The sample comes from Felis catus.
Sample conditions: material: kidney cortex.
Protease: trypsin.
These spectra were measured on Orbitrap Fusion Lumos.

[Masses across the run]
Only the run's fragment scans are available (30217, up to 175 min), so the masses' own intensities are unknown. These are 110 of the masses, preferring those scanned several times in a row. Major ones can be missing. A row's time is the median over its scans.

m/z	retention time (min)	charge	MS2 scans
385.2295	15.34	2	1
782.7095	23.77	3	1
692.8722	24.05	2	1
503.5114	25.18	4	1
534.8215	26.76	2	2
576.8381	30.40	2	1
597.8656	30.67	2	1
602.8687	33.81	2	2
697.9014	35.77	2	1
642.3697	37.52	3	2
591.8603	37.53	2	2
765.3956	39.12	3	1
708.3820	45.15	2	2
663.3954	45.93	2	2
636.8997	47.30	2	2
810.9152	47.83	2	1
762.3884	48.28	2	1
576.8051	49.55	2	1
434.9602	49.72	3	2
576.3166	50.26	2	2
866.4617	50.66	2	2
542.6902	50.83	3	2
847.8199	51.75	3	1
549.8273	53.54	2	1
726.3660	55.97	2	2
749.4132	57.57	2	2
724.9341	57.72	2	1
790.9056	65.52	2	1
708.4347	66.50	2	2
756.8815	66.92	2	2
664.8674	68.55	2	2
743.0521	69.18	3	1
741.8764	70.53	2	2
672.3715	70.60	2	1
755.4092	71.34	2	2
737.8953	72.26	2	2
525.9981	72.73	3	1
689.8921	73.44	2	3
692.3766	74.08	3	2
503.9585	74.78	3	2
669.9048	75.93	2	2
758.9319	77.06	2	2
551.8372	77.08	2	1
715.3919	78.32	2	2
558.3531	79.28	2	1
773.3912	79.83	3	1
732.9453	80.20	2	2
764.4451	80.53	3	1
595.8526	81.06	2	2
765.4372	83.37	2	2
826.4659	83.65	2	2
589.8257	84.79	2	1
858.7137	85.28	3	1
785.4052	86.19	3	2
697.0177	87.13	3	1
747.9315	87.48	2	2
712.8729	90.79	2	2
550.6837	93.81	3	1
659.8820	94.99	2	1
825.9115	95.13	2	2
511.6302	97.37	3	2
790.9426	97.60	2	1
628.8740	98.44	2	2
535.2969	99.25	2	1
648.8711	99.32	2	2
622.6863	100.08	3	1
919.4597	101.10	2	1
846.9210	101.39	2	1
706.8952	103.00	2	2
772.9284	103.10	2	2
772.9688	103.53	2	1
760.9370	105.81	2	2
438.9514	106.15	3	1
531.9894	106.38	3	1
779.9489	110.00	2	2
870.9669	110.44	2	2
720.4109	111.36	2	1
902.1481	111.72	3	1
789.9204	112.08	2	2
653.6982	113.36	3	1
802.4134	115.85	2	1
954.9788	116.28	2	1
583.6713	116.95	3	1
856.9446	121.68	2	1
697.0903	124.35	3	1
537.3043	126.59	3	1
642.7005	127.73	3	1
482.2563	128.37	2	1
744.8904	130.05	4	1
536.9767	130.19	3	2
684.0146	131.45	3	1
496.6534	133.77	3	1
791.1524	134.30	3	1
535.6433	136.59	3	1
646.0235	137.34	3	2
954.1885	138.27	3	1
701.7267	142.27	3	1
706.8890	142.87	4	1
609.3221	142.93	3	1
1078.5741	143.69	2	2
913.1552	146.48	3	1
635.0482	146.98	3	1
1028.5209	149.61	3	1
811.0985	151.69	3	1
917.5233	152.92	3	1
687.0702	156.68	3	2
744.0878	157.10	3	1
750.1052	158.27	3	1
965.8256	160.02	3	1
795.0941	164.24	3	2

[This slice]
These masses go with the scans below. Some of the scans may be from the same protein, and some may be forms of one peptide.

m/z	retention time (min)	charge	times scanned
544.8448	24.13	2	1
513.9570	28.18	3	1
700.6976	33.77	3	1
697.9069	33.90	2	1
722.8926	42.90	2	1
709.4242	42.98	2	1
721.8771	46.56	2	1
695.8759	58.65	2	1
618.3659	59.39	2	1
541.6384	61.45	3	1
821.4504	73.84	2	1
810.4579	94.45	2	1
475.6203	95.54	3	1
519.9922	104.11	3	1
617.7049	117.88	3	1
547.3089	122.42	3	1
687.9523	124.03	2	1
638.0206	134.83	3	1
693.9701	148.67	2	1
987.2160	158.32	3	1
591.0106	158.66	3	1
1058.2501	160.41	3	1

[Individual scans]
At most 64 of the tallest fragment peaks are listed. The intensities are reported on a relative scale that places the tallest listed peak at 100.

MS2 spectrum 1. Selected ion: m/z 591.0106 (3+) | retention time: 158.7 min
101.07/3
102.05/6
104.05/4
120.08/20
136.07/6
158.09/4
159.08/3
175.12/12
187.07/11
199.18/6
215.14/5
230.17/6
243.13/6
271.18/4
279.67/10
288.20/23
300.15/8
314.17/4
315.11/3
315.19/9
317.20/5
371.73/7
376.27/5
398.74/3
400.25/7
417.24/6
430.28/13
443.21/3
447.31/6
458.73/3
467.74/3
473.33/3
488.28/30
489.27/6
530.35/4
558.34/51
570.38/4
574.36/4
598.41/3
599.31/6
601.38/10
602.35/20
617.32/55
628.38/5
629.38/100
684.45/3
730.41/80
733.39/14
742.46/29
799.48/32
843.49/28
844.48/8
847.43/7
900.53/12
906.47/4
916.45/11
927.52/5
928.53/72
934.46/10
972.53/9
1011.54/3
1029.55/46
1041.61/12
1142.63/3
Matched peaks: {"imm. Q": 101.07, "imm. E": 102.05, "y1-NH3": 158.09, "internal GE-CO": 159.08, "y1": 175.12, "internal GE": 187.07, "internal EI-CO": 215.14, "cleaved tag": 230.17, "internal EI": 243.13, "y2-NH3": 271.18, "y2": 288.20, "internal LGE": 300.15, "internal IEA": 314.17, "b1": 317.20, "y3": 417.24, "b2": 430.28, "internal IEAE": 443.21, "y4": 488.28, "a3": 530.35, "b3": 558.34, "y5-H2O": 599.31, "a4": 601.38, "y5": 617.32, "b4": 629.38, "y6": 730.41, "b5": 742.46, "b6": 799.48, "y7": 843.49, "a7": 900.53, "b7": 928.53, "y8": 972.53, "y9-H2O": 1011.54, "y9": 1029.55, "b8": 1041.61, "y10": 1142.63}
Peptide call: (+229.16)-SLQALGEIIEAELR
Est. probability: 0.99
Protein: Phenylalanine--tRNA ligase alpha subunit (FARSA, A0ABI8ARW3)

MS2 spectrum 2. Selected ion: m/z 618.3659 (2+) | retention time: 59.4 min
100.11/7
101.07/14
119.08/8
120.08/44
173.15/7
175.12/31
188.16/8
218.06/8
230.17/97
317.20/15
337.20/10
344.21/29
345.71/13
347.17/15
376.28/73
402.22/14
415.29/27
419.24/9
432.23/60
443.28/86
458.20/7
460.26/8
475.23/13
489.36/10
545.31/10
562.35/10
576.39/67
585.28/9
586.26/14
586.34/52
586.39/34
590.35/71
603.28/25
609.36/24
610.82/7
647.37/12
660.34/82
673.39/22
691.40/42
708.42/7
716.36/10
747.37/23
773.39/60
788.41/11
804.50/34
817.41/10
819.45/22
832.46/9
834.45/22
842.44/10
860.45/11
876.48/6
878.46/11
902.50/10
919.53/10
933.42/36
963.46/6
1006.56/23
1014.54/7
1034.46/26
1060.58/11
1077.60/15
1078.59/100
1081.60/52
Matched peaks: {"cleaved tag": 230.17, "b1": 317.20, "y1": 376.28, "b2": 432.23, "y2": 489.36, "b3": 545.31, "y3": 576.39, "parent-H2O^2+": 609.36, "b4": 660.34, "b5": 747.37, "y5": 804.50, "a6": 832.46, "b6-H2O": 842.44, "b6": 860.45, "y6-NH3": 902.50, "y6": 919.53}
Peptide call: (+229.16)-SDLDSLK(+229.16)
Est. probability: 0.99
Protein: Triokinase/FMN cyclase (TKFC, A0ABI8ABE6)

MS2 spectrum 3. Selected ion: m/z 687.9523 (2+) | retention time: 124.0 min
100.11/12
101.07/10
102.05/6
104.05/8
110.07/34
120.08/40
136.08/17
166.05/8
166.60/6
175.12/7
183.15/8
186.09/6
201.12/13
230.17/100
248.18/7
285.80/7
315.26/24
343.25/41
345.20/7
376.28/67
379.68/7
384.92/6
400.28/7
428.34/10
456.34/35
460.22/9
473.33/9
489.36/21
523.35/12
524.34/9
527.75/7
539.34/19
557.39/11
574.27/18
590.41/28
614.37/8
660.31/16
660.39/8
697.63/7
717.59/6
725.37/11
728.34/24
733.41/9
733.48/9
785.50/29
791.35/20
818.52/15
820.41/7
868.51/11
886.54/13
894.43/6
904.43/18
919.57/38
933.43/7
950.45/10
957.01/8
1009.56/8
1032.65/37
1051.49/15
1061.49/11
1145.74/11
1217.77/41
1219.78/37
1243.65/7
Matched peaks: {"imm. E": 102.05, "cleaved tag": 230.17, "a1": 315.26, "b1": 343.25, "y1": 376.28, "a2": 428.34, "b2": 456.34, "y2": 489.36, "b3": 557.39, "y3": 590.41, "b5": 785.50, "y5": 818.52, "b6": 886.54, "y6": 919.57, "y7": 1032.65}
Peptide call: (+229.16)-LLTEVTLK(+229.16)
Est. probability: 0.99
Protein: Phenylalanine--tRNA ligase alpha subunit (FARSA, A0ABI8ARW3)

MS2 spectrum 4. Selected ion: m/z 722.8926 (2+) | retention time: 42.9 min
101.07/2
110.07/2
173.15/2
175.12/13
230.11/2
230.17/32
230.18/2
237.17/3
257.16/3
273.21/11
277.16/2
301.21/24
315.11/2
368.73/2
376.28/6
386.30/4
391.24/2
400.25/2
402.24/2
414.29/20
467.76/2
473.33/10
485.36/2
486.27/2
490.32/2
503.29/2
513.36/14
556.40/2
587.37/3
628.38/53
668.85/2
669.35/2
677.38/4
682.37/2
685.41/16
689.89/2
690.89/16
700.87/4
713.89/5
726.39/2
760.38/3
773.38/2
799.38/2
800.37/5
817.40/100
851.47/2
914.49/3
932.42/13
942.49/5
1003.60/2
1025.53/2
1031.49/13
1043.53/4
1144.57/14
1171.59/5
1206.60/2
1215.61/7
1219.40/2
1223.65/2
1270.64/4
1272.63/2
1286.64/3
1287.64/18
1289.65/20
Matched peaks: {"imm. Q": 101.07, "y1": 175.12, "internal TQ": 230.11, "cleaved tag": 230.17, "y2-NH3": 257.16, "a1": 273.21, "b1": 301.21, "internal GPC(+57.02)": 315.11, "a2": 386.30, "y3": 402.24, "b2": 414.29, "a3": 485.36, "y4-NH3": 486.27, "y4": 503.29, "b3": 513.36, "b4": 628.38, "b5": 685.41, "parent-H2O^2+": 713.89, "y6": 760.38, "y7-H2O": 799.38, "y7-NH3": 800.37, "y7": 817.40, "a7": 914.49, "y8": 932.42, "b7": 942.49, "b8-H2O": 1025.53, "y9": 1031.49, "b8": 1043.53, "y10": 1144.57, "b9": 1171.59}
Peptide call: (+229.16)-ALVDGPC(+57.02)TQVR
Est. probability: 0.99
Protein: Large ribosomal subunit protein eL14 (A0ABI7WMV8)

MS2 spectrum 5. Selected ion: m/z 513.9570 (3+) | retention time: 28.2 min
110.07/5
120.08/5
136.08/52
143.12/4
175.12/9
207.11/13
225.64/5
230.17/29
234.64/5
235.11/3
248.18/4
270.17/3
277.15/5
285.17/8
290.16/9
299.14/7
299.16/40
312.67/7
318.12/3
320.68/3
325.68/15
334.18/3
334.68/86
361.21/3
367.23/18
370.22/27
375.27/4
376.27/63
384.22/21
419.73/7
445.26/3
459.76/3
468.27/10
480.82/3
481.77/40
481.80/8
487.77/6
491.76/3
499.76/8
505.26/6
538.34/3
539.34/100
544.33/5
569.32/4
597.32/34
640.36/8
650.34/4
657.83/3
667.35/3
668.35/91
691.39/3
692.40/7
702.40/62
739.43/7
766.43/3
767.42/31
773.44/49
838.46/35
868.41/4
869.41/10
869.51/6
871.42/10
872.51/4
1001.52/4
Matched peaks: {"imm. H": 110.07, "imm. Y": 136.08, "internal AY-CO": 207.11, "b2-H2O^2+": 225.64, "cleaved tag": 230.17, "b2^2+": 234.64, "internal AY": 235.11, "y2^2+": 270.17, "b3-H2O^2+": 290.16, "b3^2+": 299.16, "b4-H2O^2+": 325.68, "b4^2+": 334.68, "b1": 367.23, "y1": 376.27, "b5^2+": 384.22, "b6^2+": 419.73, "b2": 468.27, "y2": 539.34, "a3": 569.32, "b3": 597.32, "a4": 640.36, "b4-H2O": 650.34, "b4": 668.35, "y3": 702.40, "a5": 739.43, "b5": 767.42, "y4": 773.44, "b6": 838.46, "y5": 872.51, "b7": 1001.52}
Peptide call: (+229.16)-HTEAVAYYK(+229.16)
Est. probability: 0.99
Protein: Small glutamine-rich tetratricopeptide repeat-containing protein alpha (SGTA, M3WN94)

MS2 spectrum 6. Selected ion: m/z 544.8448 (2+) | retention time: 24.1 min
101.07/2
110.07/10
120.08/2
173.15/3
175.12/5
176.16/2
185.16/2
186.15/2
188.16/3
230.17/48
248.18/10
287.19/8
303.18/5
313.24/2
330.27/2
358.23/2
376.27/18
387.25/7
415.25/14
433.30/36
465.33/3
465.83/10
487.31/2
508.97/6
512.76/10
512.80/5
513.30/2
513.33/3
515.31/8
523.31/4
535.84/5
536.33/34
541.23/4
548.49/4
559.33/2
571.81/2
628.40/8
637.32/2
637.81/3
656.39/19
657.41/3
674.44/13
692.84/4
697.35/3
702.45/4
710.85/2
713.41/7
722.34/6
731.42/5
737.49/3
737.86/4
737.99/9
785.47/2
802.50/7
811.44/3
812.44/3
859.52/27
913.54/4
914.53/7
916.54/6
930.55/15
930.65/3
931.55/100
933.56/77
Matched peaks: none
Peptide call: unidentified

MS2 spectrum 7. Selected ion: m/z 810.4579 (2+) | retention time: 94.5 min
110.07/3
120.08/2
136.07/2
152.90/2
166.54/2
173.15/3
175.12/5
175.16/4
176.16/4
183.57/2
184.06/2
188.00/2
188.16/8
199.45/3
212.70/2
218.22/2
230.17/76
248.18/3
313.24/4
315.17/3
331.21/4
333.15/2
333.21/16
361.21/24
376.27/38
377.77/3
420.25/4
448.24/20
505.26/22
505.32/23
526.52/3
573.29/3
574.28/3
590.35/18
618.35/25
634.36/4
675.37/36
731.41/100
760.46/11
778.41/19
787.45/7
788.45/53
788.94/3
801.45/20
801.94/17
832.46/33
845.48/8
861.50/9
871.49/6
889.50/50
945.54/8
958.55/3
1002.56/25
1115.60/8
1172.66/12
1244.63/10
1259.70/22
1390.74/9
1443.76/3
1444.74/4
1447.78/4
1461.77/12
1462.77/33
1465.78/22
Matched peaks: {"cleaved tag": 230.17, "internal SGLG": 315.17, "a1": 333.21, "b1": 361.21, "y1": 376.27, "a2": 420.25, "b2": 448.24, "b3": 505.26, "y2": 505.32, "a4": 590.35, "b4": 618.35, "y3": 634.36, "b5": 675.37, "y4": 731.41, "a6": 760.46, "b6": 788.45, "parent-H2O^2+": 801.45, "parent-NH3^2+": 801.94, "y5": 832.46, "a7": 861.50, "b7-H2O": 871.49, "b7": 889.50, "y6": 945.54, "y7": 1002.56, "b9": 1115.60, "y9": 1172.66, "b10": 1244.63, "y10": 1259.70}
Peptide call: (+229.16)-MSGLGLTPEEK(+229.16)
Est. probability: 0.99
Protein: Apoptosis inducing factor mitochondria associated 1 (AIFM1, A0ABI7W2A8)

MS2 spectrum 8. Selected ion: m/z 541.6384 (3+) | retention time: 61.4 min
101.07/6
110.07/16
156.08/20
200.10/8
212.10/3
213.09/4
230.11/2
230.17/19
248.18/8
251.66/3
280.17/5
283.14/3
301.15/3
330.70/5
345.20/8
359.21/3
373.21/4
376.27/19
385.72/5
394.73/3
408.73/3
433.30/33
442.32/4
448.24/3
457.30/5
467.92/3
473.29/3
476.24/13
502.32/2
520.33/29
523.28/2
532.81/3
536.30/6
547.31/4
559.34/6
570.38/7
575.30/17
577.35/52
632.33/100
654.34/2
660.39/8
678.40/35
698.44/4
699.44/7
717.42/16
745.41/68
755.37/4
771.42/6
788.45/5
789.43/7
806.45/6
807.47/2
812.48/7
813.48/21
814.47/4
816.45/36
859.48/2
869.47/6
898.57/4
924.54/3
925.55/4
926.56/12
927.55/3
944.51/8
Matched peaks: {"imm. Q": 101.07, "internal AQ": 200.10, "internal QT-H2O": 212.10, "internal QT": 230.11, "cleaved tag": 230.17, "y3-H2O^2+": 251.66, "y4-H2O^2+": 280.17, "internal AQT-H2O": 283.14, "internal AQT": 301.15, "y5-H2O^2+": 330.70, "b1": 345.20, "y1": 376.27, "y6-H2O^2+": 394.73, "y2": 433.30, "a2": 448.24, "b2": 476.24, "y3-H2O": 502.32, "y3": 520.33, "a3": 547.31, "y4-H2O": 559.34, "b3": 575.30, "y4": 577.35, "b4": 632.33, "y5-H2O": 660.39, "y5": 678.40, "a5": 717.42, "b5": 745.41, "y6-H2O": 788.45, "y6-NH3": 789.43, "y6": 806.45, "b6": 816.45, "y7-H2O": 859.48, "b7": 944.51}
Peptide call: (+229.16)-DMVGIAQTGSGK(+229.16) at M+1
Est. probability: 0.90
Protein: RNA helicase (DDX17, A0ABI7YED6)

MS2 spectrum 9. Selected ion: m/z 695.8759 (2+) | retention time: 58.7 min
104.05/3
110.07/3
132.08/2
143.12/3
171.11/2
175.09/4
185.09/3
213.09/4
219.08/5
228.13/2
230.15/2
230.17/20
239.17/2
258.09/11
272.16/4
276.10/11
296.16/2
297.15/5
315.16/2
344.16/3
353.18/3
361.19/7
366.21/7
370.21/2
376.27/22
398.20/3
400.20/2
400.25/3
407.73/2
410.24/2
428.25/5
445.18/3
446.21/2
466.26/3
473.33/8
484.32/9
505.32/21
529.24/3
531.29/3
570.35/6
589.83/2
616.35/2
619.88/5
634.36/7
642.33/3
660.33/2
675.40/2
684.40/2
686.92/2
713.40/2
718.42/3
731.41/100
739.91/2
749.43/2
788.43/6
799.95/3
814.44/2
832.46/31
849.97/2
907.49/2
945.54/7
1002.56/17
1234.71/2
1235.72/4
Against scan 7, this peptide measures about 229.16 Da lighter. Recurring here: scan 7's y1, y2, y3, y4, y5, y6 and y7. Moved by the same mass: that scan's b2 to 219.08, b3 to 276.10, b5 to 446.21, b7 to 660.33.
Matched peaks: {"imm. M": 104.05, "internal GL-CO": 143.12, "internal GL": 171.11, "b2": 219.08, "internal GLG": 228.13, "cleaved tag": 230.17, "b3-H2O": 258.09, "internal GLT": 272.16, "b3": 276.10, "internal SGLG": 315.16, "y1": 376.27, "y5-H2O^2+": 407.73, "b5": 446.21, "y2": 505.32, "y3-H2O": 616.35, "y3": 634.36, "b7-H2O": 642.33, "b7": 660.33, "y4-H2O": 713.40, "y4": 731.41, "y5-H2O": 814.44, "y5": 832.46, "y6": 945.54, "y7": 1002.56}
Peptide call: MSGLGLTPEEK(+229.16)
Est. probability: 0.99
Protein: Apoptosis inducing factor mitochondria associated 1 (AIFM1, A0ABI7W2A8)

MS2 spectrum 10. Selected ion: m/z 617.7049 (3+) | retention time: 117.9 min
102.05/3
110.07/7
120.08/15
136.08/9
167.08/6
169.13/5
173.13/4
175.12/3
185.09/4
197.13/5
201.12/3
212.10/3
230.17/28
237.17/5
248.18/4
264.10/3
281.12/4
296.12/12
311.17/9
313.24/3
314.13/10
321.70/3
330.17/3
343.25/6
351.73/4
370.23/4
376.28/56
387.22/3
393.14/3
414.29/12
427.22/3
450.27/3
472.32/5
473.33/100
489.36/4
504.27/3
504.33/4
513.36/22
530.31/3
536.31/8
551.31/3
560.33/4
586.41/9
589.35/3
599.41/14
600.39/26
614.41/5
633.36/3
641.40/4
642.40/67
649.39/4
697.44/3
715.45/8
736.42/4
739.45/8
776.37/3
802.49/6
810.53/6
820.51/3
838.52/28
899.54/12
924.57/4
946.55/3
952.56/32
Matched peaks: {"imm. E": 102.05, "internal PS-H2O": 167.08, "internal PV-CO": 169.13, "internal PS": 185.09, "internal PV": 197.13, "internal NP": 212.10, "cleaved tag": 230.17, "y2^2+": 237.17, "internal PSE-H2O": 296.12, "internal PVN": 311.17, "internal PSE": 314.13, "internal SEL": 330.17, "b1": 343.25, "y1": 376.28, "b2": 414.29, "internal PSEL": 427.22, "y6^2+": 450.27, "y2": 473.33, "b3": 513.36, "y3": 586.41, "a4": 614.41, "b4": 642.40, "y4-H2O": 697.44, "y4": 715.45, "b5": 739.45, "y5": 802.49, "a6": 810.53, "b6-H2O": 820.51, "b6": 838.52, "y6": 899.54, "a7": 924.57, "b7": 952.56}
Peptide call: (+229.16)-IAVEPVNPSELPK(+229.16)
Est. probability: 0.99
Protein: 116 kDa U5 small nuclear ribonucleoprotein component (EFTUD2, A0ABI7WSW4)

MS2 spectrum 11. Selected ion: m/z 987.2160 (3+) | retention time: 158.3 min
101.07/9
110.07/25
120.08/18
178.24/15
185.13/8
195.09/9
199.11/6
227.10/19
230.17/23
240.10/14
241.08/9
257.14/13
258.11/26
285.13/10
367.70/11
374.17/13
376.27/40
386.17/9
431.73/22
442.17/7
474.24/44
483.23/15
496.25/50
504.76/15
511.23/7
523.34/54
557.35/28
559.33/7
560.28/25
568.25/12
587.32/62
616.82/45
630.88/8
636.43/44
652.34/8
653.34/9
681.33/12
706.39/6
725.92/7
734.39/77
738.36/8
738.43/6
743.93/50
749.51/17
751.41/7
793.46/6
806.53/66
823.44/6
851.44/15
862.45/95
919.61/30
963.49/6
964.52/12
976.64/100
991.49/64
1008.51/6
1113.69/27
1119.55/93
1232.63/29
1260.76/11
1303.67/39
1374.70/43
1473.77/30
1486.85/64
Matched peaks: {"imm. Q": 101.07, "imm. H": 110.07, "imm. F": 120.08, "internal LA": 185.13, "internal HG": 195.09, "internal PE-CO": 199.11, "internal PE": 227.10, "cleaved tag": 230.17, "internal QE-H2O": 240.10, "internal FH-CO": 257.14, "internal QE": 258.11, "internal FH": 285.13, "internal PEF": 374.17, "y1": 376.27, "internal QEQ": 386.17, "b2": 474.24, "internal PEFH": 511.23, "y2": 523.34, "y8^2+": 557.35, "a3": 559.33, "internal PEFHG": 568.25, "b3": 587.32, "y9^2+": 630.88, "y3": 636.43, "internal PEFHGL": 681.33, "a4": 706.39, "b4": 734.39, "y11^2+": 743.93, "y4": 749.51, "y12^2+": 793.46, "y5": 806.53, "b5": 862.45, "y6": 919.61, "a6": 963.49, "y7": 976.64, "b6": 991.49, "y8": 1113.69, "b7": 1119.55, "b8": 1232.63, "y9": 1260.76, "b9": 1303.67, "b10": 1374.70, "b11": 1473.77, "y11": 1486.85}
Peptide call: (+229.16)-EDIFQEQLAAVPEFHGLGLLFK(+229.16)
Est. probability: 0.99
Protein: Coatomer subunit gamma (COPG1, A0ABI7WWC1)

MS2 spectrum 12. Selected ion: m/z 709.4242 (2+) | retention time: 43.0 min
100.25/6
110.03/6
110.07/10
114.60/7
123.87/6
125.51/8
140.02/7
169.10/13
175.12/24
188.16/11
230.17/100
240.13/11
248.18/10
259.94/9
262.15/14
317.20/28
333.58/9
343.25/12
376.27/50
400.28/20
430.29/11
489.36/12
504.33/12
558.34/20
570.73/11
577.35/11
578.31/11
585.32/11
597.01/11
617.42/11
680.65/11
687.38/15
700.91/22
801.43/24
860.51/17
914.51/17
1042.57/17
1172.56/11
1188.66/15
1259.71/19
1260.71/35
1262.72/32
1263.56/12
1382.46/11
Matched peaks: {"cleaved tag": 230.17, "b1": 317.20, "y1": 376.27, "b2": 430.29, "y2": 504.33, "b3": 558.34, "y3": 617.42, "b4": 687.38, "parent-NH3^2+": 700.91, "b5": 801.43, "y5": 860.51, "b6": 914.51, "b7": 1042.57}
Peptide call: (+229.16)-SLQENLQK(+229.16)
Est. probability: 0.99
Protein: Rho-associated protein kinase (ROCK1, A0ABI7WP36)

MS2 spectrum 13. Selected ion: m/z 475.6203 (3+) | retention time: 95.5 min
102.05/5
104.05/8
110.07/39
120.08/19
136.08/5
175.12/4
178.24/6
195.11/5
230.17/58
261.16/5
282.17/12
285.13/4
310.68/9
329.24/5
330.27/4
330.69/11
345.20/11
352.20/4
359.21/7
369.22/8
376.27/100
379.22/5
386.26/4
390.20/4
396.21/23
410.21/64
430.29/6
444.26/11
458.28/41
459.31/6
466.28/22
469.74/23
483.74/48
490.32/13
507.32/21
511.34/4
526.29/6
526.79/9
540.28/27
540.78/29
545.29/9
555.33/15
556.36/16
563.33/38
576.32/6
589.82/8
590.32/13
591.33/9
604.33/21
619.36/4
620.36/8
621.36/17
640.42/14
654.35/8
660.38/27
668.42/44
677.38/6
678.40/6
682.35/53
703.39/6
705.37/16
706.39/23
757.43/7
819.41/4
Matched peaks: {"y1": 175.12, "cleaved tag": 230.17, "y5^2+": 282.17, "y6^2+": 330.69, "b1": 345.20, "y3-NH3": 352.20, "y3": 369.22, "y7^2+": 379.22, "a2": 430.29, "b2": 458.28, "y4": 466.28, "b3": 555.33, "y5": 563.33, "a4": 640.42, "y6": 660.38, "b4": 668.42, "y7": 757.43}
Peptide call: (+229.16)-N(+0.98)LPLPPPPPPR
Est. probability: 0.99
Protein: Heterogeneous nuclear ribonucleoprotein K (HNRNPK, A0ABI7WK84)

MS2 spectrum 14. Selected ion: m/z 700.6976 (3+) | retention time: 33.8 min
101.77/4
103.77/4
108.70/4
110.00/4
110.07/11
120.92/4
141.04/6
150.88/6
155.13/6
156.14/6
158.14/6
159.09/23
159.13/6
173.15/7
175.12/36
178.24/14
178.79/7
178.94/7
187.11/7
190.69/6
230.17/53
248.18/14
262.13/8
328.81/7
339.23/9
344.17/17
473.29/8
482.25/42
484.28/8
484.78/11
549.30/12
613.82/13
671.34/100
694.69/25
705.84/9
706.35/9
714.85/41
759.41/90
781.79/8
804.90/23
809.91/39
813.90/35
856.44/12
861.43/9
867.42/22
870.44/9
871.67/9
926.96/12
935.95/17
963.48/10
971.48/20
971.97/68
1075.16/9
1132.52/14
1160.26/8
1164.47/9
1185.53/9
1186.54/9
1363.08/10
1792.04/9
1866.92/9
Matched peaks: {"imm. H": 110.07, "imm. W": 159.09, "y1": 175.12, "cleaved tag": 230.17, "a1": 339.23, "y2-NH3": 344.17, "internal DK(+229.16)": 473.29, "b2": 482.25, "b4^2+": 484.78, "b5^2+": 549.30, "b6^2+": 613.82, "b7^2+": 671.34, "parent-H2O^3+": 694.69, "b8-H2O^2+": 705.84, "b8-H2O^2+ M+1": 706.35, "b8^2+": 714.85, "y6": 759.41, "b10-H2O^2+": 804.90, "y11^2+": 809.91, "b10^2+": 813.90, "b11-H2O^2+": 861.43, "y12^2+": 867.42, "b11^2+": 870.44, "b12^2+": 963.48, "y9": 1132.52}
Peptide call: (+229.16)-HDK(+229.16)EEEDSPTLWR
Est. probability: 0.99
Protein: Bis(5'-adenosyl)-triphosphatase (C20orf27, A0ABI7Y9K6)

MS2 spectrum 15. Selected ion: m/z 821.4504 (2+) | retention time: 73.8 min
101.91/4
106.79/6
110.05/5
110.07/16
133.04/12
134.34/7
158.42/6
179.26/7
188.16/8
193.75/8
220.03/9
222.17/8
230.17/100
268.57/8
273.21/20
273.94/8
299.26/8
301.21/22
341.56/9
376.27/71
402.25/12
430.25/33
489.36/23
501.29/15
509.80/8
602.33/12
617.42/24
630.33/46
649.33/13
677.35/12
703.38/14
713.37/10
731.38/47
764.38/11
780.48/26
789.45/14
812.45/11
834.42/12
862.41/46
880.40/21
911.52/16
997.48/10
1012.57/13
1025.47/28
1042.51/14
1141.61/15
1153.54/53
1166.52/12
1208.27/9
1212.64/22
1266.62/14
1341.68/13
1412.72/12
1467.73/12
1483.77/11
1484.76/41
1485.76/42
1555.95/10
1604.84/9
Matched peaks: {"cleaved tag": 230.17, "a1": 273.21, "b1": 301.21, "y1": 376.27, "a2": 402.25, "b2": 430.25, "y2": 489.36, "b3": 501.29, "a4": 602.33, "y3": 617.42, "b4": 630.33, "a5": 703.38, "b5-H2O": 713.37, "b5": 731.38, "y4": 780.48, "parent-H2O^2+": 812.45, "a6": 834.42, "b6": 862.41, "y5": 911.52, "a7": 997.48, "y6": 1012.57, "b7": 1025.47, "y7": 1141.61, "b8": 1153.54, "y8": 1212.64, "b9": 1266.62, "y9": 1341.68}
Peptide call: (+229.16)-AEAETMYQIK(+229.16)
Est. probability: 0.99
Protein: Keratin, type II cytoskeletal 8 (KRT8, A0ABI8AMH6) (or a close relative)

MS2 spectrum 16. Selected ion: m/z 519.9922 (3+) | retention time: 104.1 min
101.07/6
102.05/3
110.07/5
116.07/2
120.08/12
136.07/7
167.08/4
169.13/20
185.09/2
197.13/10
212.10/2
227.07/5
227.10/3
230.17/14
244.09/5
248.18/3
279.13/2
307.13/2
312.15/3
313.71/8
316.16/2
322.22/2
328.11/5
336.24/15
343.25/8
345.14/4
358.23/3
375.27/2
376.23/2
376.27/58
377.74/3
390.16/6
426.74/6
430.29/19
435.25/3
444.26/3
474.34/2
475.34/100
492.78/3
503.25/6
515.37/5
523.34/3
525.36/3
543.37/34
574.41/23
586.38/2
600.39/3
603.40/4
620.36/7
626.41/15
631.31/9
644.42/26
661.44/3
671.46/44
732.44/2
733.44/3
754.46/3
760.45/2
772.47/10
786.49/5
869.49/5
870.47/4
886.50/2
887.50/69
Matched peaks: {"imm. Q": 101.07, "internal PV-CO": 169.13, "internal PV": 197.13, "cleaved tag": 230.17, "internal QD": 244.09, "internal DPV": 312.15, "y4^2+": 336.24, "b1": 343.25, "internal TQD": 345.14, "y1": 376.27, "b2": 430.29, "y2": 475.34, "a3": 515.37, "b3-H2O": 525.36, "b3": 543.37, "y3": 574.41, "b4-H2O": 626.41, "b4": 644.42, "y4": 671.46, "b5-H2O": 754.46, "b5": 772.47, "y5": 786.49, "b6-H2O": 869.49, "b6-NH3": 870.47, "b6": 887.50}
Peptide call: (+229.16)-LSLTQDPVVK(+229.16)
Est. probability: 0.99
Protein: Heat shock protein family A (Hsp70) member 4 like (HSPA4L, A0ABI7XGG8)

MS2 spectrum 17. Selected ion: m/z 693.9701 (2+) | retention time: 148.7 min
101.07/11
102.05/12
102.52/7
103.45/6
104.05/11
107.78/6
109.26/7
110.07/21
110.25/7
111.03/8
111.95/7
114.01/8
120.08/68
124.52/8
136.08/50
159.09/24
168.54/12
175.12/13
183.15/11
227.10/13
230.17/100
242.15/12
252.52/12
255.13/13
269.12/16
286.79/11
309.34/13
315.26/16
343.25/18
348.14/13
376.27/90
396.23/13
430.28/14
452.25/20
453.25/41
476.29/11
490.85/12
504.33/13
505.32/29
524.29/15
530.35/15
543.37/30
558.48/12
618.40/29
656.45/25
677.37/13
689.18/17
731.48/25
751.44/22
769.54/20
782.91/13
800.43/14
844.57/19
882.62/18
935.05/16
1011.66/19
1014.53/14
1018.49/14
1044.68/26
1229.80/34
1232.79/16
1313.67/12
Matched peaks: {"imm. E": 102.05, "cleaved tag": 230.17, "a1": 315.26, "b1": 343.25, "y1": 376.27, "b2": 430.28, "y2": 505.32, "b3": 543.37, "y3": 618.40, "b4": 656.45, "y4": 731.48, "b5": 769.54, "y5": 844.57, "b6": 882.62, "b7": 1011.66, "y7": 1044.68}
Peptide call: (+229.16)-LSLLLLEK(+229.16)
Est. probability: 0.99
Protein: Triokinase/FMN cyclase (TKFC, A0ABI8ABE6)

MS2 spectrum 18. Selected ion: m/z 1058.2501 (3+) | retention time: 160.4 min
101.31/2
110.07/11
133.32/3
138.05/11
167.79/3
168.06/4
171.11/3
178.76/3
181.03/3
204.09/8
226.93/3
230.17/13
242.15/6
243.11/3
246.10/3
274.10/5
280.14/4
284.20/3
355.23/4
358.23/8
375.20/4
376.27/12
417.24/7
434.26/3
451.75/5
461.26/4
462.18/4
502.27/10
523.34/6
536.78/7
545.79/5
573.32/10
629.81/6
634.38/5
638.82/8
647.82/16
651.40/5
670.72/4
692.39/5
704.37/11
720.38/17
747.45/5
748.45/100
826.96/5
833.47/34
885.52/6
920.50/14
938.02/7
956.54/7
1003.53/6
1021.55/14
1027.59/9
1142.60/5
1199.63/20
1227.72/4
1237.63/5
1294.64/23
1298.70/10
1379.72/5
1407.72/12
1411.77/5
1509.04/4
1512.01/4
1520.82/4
Matched peaks: {"imm. H": 110.07, "internal GL": 171.11, "cleaved tag": 230.17, "internal LQ": 242.15, "internal SEG": 274.10, "internal AAH": 280.14, "internal GLI": 284.20, "internal ILQ": 355.23, "b1": 358.23, "y1": 376.27, "b3": 502.27, "y2": 523.34, "b4": 573.32, "y3-NH3": 634.38, "y3": 651.40, "a5": 692.39, "b5": 720.38, "y4": 748.45, "y13^2+": 826.96, "b6": 833.47, "y5": 885.52, "b7": 920.50, "y6": 956.54, "b8-H2O": 1003.53, "b8": 1021.55, "y7": 1027.59, "y8": 1142.60, "y9": 1199.63, "b10": 1237.63, "b11": 1294.64, "y10": 1298.70, "a12": 1379.72, "b12": 1407.72, "y11": 1411.77, "b13": 1520.82}
Peptide call: (+229.16)-QSGAFLSTSEGLILQLVGDAAHPQFK(+229.16)
Est. probability: 0.99
Protein: Isochorismatase domain containing 2 (A0ABI7ZZQ1)

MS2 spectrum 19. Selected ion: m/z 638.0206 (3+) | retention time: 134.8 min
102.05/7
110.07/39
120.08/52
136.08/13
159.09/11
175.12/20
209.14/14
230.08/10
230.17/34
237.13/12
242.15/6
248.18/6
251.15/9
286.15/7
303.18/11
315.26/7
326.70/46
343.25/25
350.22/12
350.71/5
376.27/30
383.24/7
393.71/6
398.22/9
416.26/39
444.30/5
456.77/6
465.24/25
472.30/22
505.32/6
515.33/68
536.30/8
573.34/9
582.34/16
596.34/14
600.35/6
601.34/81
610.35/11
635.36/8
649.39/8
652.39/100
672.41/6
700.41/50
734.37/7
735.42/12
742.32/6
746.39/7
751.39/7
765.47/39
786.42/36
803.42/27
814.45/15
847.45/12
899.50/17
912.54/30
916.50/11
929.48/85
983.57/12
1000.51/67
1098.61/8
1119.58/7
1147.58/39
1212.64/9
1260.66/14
Matched peaks: {"imm. E": 102.05, "imm. H": 110.07, "imm. F": 120.08, "y1": 175.12, "internal HV-CO": 209.14, "internal ND": 230.08, "cleaved tag": 230.17, "internal HV": 237.13, "internal IQ": 242.15, "internal LH": 251.15, "y2-NH3": 286.15, "y2": 303.18, "a1": 315.26, "y5^2+": 326.70, "b1": 343.25, "internal LHV": 350.22, "y6^2+": 383.24, "internal FLH": 398.22, "y3": 416.26, "a2": 444.30, "y7^2+": 456.77, "b2": 472.30, "y4": 515.33, "a3": 573.34, "b3": 601.34, "y5-NH3": 635.36, "y5": 652.39, "a4": 672.41, "b4": 700.41, "y6": 765.47, "b5": 814.45, "y7": 912.54, "b6": 929.48, "y8": 983.57, "b7": 1000.51, "y9": 1098.61, "a8": 1119.58, "b8": 1147.58, "y10": 1212.64, "b9": 1260.66}
Peptide call: (+229.16)-LEEVNDAFLHVIQR
Est. probability: 0.99
Protein: Enoyl reductase (ER) domain-containing protein (A0ABI7WMG4)

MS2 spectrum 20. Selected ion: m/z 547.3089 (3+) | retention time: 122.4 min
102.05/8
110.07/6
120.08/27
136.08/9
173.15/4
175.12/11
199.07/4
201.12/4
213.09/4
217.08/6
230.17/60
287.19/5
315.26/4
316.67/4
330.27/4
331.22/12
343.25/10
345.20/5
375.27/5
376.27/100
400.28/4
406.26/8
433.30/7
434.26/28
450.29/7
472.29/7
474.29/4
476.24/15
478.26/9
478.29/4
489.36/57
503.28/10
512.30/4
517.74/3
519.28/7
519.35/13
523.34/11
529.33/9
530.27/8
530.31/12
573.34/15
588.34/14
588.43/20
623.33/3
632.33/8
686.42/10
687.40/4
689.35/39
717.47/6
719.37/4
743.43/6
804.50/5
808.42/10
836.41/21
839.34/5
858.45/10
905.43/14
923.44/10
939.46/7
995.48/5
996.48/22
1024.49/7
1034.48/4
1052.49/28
Matched peaks: {"imm. E": 102.05, "imm. F": 120.08, "internal SE-H2O": 199.07, "internal SE": 217.08, "cleaved tag": 230.17, "a1": 315.26, "b1": 343.25, "y1": 376.27, "y2": 489.36, "b2": 503.28, "y3": 588.43, "b3": 632.33, "b4": 689.35, "y4": 717.47, "y5": 804.50, "a5": 808.42, "b5": 836.41, "b6-H2O": 905.43, "b6": 923.44, "a7": 1024.49, "b7-H2O": 1034.48, "b7": 1052.49}
Peptide call: (+229.16)-LC(+57.02)EGFSEVLK(+229.16)
Est. probability: 0.99
Protein: CHCH domain-containing protein (CHCHD2, A0ABI7XXQ6)

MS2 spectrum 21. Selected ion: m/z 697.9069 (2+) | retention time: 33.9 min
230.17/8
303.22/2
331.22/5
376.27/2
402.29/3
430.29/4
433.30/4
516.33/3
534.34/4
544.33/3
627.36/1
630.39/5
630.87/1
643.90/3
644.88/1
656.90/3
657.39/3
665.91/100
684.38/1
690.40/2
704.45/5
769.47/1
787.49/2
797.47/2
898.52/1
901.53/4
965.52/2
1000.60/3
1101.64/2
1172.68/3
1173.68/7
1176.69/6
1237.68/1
Matched peaks: {"cleaved tag": 230.17, "a1": 303.22, "b1": 331.22, "y1": 376.27, "a2": 402.29, "b2": 430.29, "y2": 433.30, "a3": 516.33, "y3": 534.34, "b3": 544.33, "b4-CH4SO": 627.36, "parent-CH4SO^2+": 665.91, "b5-CH4SO": 684.38, "y5": 704.45, "y6-CH4SO": 787.49, "b6-CH4SO": 797.47, "b7-CH4SO": 898.52, "y7-CH4SO": 901.53, "y7": 965.52, "y8-CH4SO": 1000.60}
Peptide call: (+229.16)-TVNM(+15.99)GLTGK(+229.16)
Est. probability: 0.99
Protein: Acyl-CoA dehydrogenase family member 9 (ACAD9, A0ABI7WV79)

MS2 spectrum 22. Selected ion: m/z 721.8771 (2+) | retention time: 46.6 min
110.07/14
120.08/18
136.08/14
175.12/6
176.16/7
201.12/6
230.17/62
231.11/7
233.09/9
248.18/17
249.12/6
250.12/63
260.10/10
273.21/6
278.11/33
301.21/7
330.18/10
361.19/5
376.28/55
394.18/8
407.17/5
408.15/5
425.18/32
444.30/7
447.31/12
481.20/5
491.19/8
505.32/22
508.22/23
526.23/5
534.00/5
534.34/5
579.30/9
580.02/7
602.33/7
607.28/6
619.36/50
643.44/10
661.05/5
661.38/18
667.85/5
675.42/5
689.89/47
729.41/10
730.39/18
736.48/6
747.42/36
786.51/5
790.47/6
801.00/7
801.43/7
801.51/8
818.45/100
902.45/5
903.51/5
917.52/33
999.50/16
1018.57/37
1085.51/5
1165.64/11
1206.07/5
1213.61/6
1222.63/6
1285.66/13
Matched peaks: {"imm. F": 120.08, "imm. Y": 136.08, "internal TV": 201.12, "cleaved tag": 230.17, "internal FT-H2O": 231.11, "internal FT": 249.12, "a2": 250.12, "b2-H2O": 260.10, "b2": 278.11, "y1": 376.28, "b3-H2O": 407.17, "b3-NH3": 408.15, "b3": 425.18, "y2": 505.32, "b4-H2O": 508.22, "b4": 526.23, "y3-NH3": 602.33, "b5-H2O": 607.28, "y3": 619.36, "y4-H2O": 729.41, "y4-NH3": 730.39, "y4": 747.42, "y5-NH3": 801.43, "y5": 818.45, "y6": 917.52, "y7": 1018.57, "y8": 1165.64}
Peptide call: NYFTVAQNEK(+229.16)
Est. probability: 0.99
Protein: Sulfotransferase (SULT1B1, M3W895)

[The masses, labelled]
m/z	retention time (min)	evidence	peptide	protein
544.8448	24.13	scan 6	unlabelled	-
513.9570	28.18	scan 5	(+229.16)-HTEAVAYYK(+229.16)	SGTA
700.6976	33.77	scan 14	(+229.16)-HDK(+229.16)EEEDSPTLWR	C20orf27
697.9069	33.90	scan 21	(+229.16)-TVNM(+15.99)GLTGK(+229.16)	ACAD9
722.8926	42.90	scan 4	(+229.16)-ALVDGPC(+57.02)TQVR	Large ribosomal subunit protein eL14 (A0ABI7WMV8)
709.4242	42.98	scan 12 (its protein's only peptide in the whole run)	(+229.16)-SLQENLQK(+229.16)	ROCK1 (rests on one peptide)
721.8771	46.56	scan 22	NYFTVAQNEK(+229.16)	SULT1B1
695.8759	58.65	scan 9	MSGLGLTPEEK(+229.16)	AIFM1
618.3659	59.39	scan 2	(+229.16)-SDLDSLK(+229.16)	TKFC
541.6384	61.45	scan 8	(+229.16)-DMVGIAQTGSGK(+229.16) at M+1	DDX17
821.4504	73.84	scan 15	(+229.16)-AEAETMYQIK(+229.16)	KRT8 (or a close relative)
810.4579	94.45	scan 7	(+229.16)-MSGLGLTPEEK(+229.16)	AIFM1
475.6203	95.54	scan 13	(+229.16)-N(+0.98)LPLPPPPPPR	HNRNPK
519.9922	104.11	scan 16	(+229.16)-LSLTQDPVVK(+229.16)	HSPA4L
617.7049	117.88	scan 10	(+229.16)-IAVEPVNPSELPK(+229.16)	EFTUD2
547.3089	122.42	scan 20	(+229.16)-LC(+57.02)EGFSEVLK(+229.16)	CHCHD2
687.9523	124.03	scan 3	(+229.16)-LLTEVTLK(+229.16)	FARSA
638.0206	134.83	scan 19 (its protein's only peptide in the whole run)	(+229.16)-LEEVNDAFLHVIQR	Enoyl reductase (ER) domain-containing protein (A0ABI7WMG4) (rests on one peptide)
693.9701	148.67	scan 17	(+229.16)-LSLLLLEK(+229.16)	TKFC
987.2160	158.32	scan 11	(+229.16)-EDIFQEQLAAVPEFHGLGLLFK(+229.16)	COPG1
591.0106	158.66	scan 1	(+229.16)-SLQALGEIIEAELR	FARSA
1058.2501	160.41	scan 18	(+229.16)-QSGAFLSTSEGLILQLVGDAAHPQFK(+229.16)	Isochorismatase domain containing 2 (A0ABI7ZZQ1)

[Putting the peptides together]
- Scans 1 and 3: 2 peptides of Phenylalanine--tRNA ligase alpha subunit (FARSA, A0ABI8ARW3). These scans cover residues 43-56 and 164-171 of its 559 residues.
- Scans 2 and 17: 2 peptides of Triokinase/FMN cyclase (TKFC, A0ABI8ABE6). These scans cover residues 40-46 and 435-442 of its 578 residues.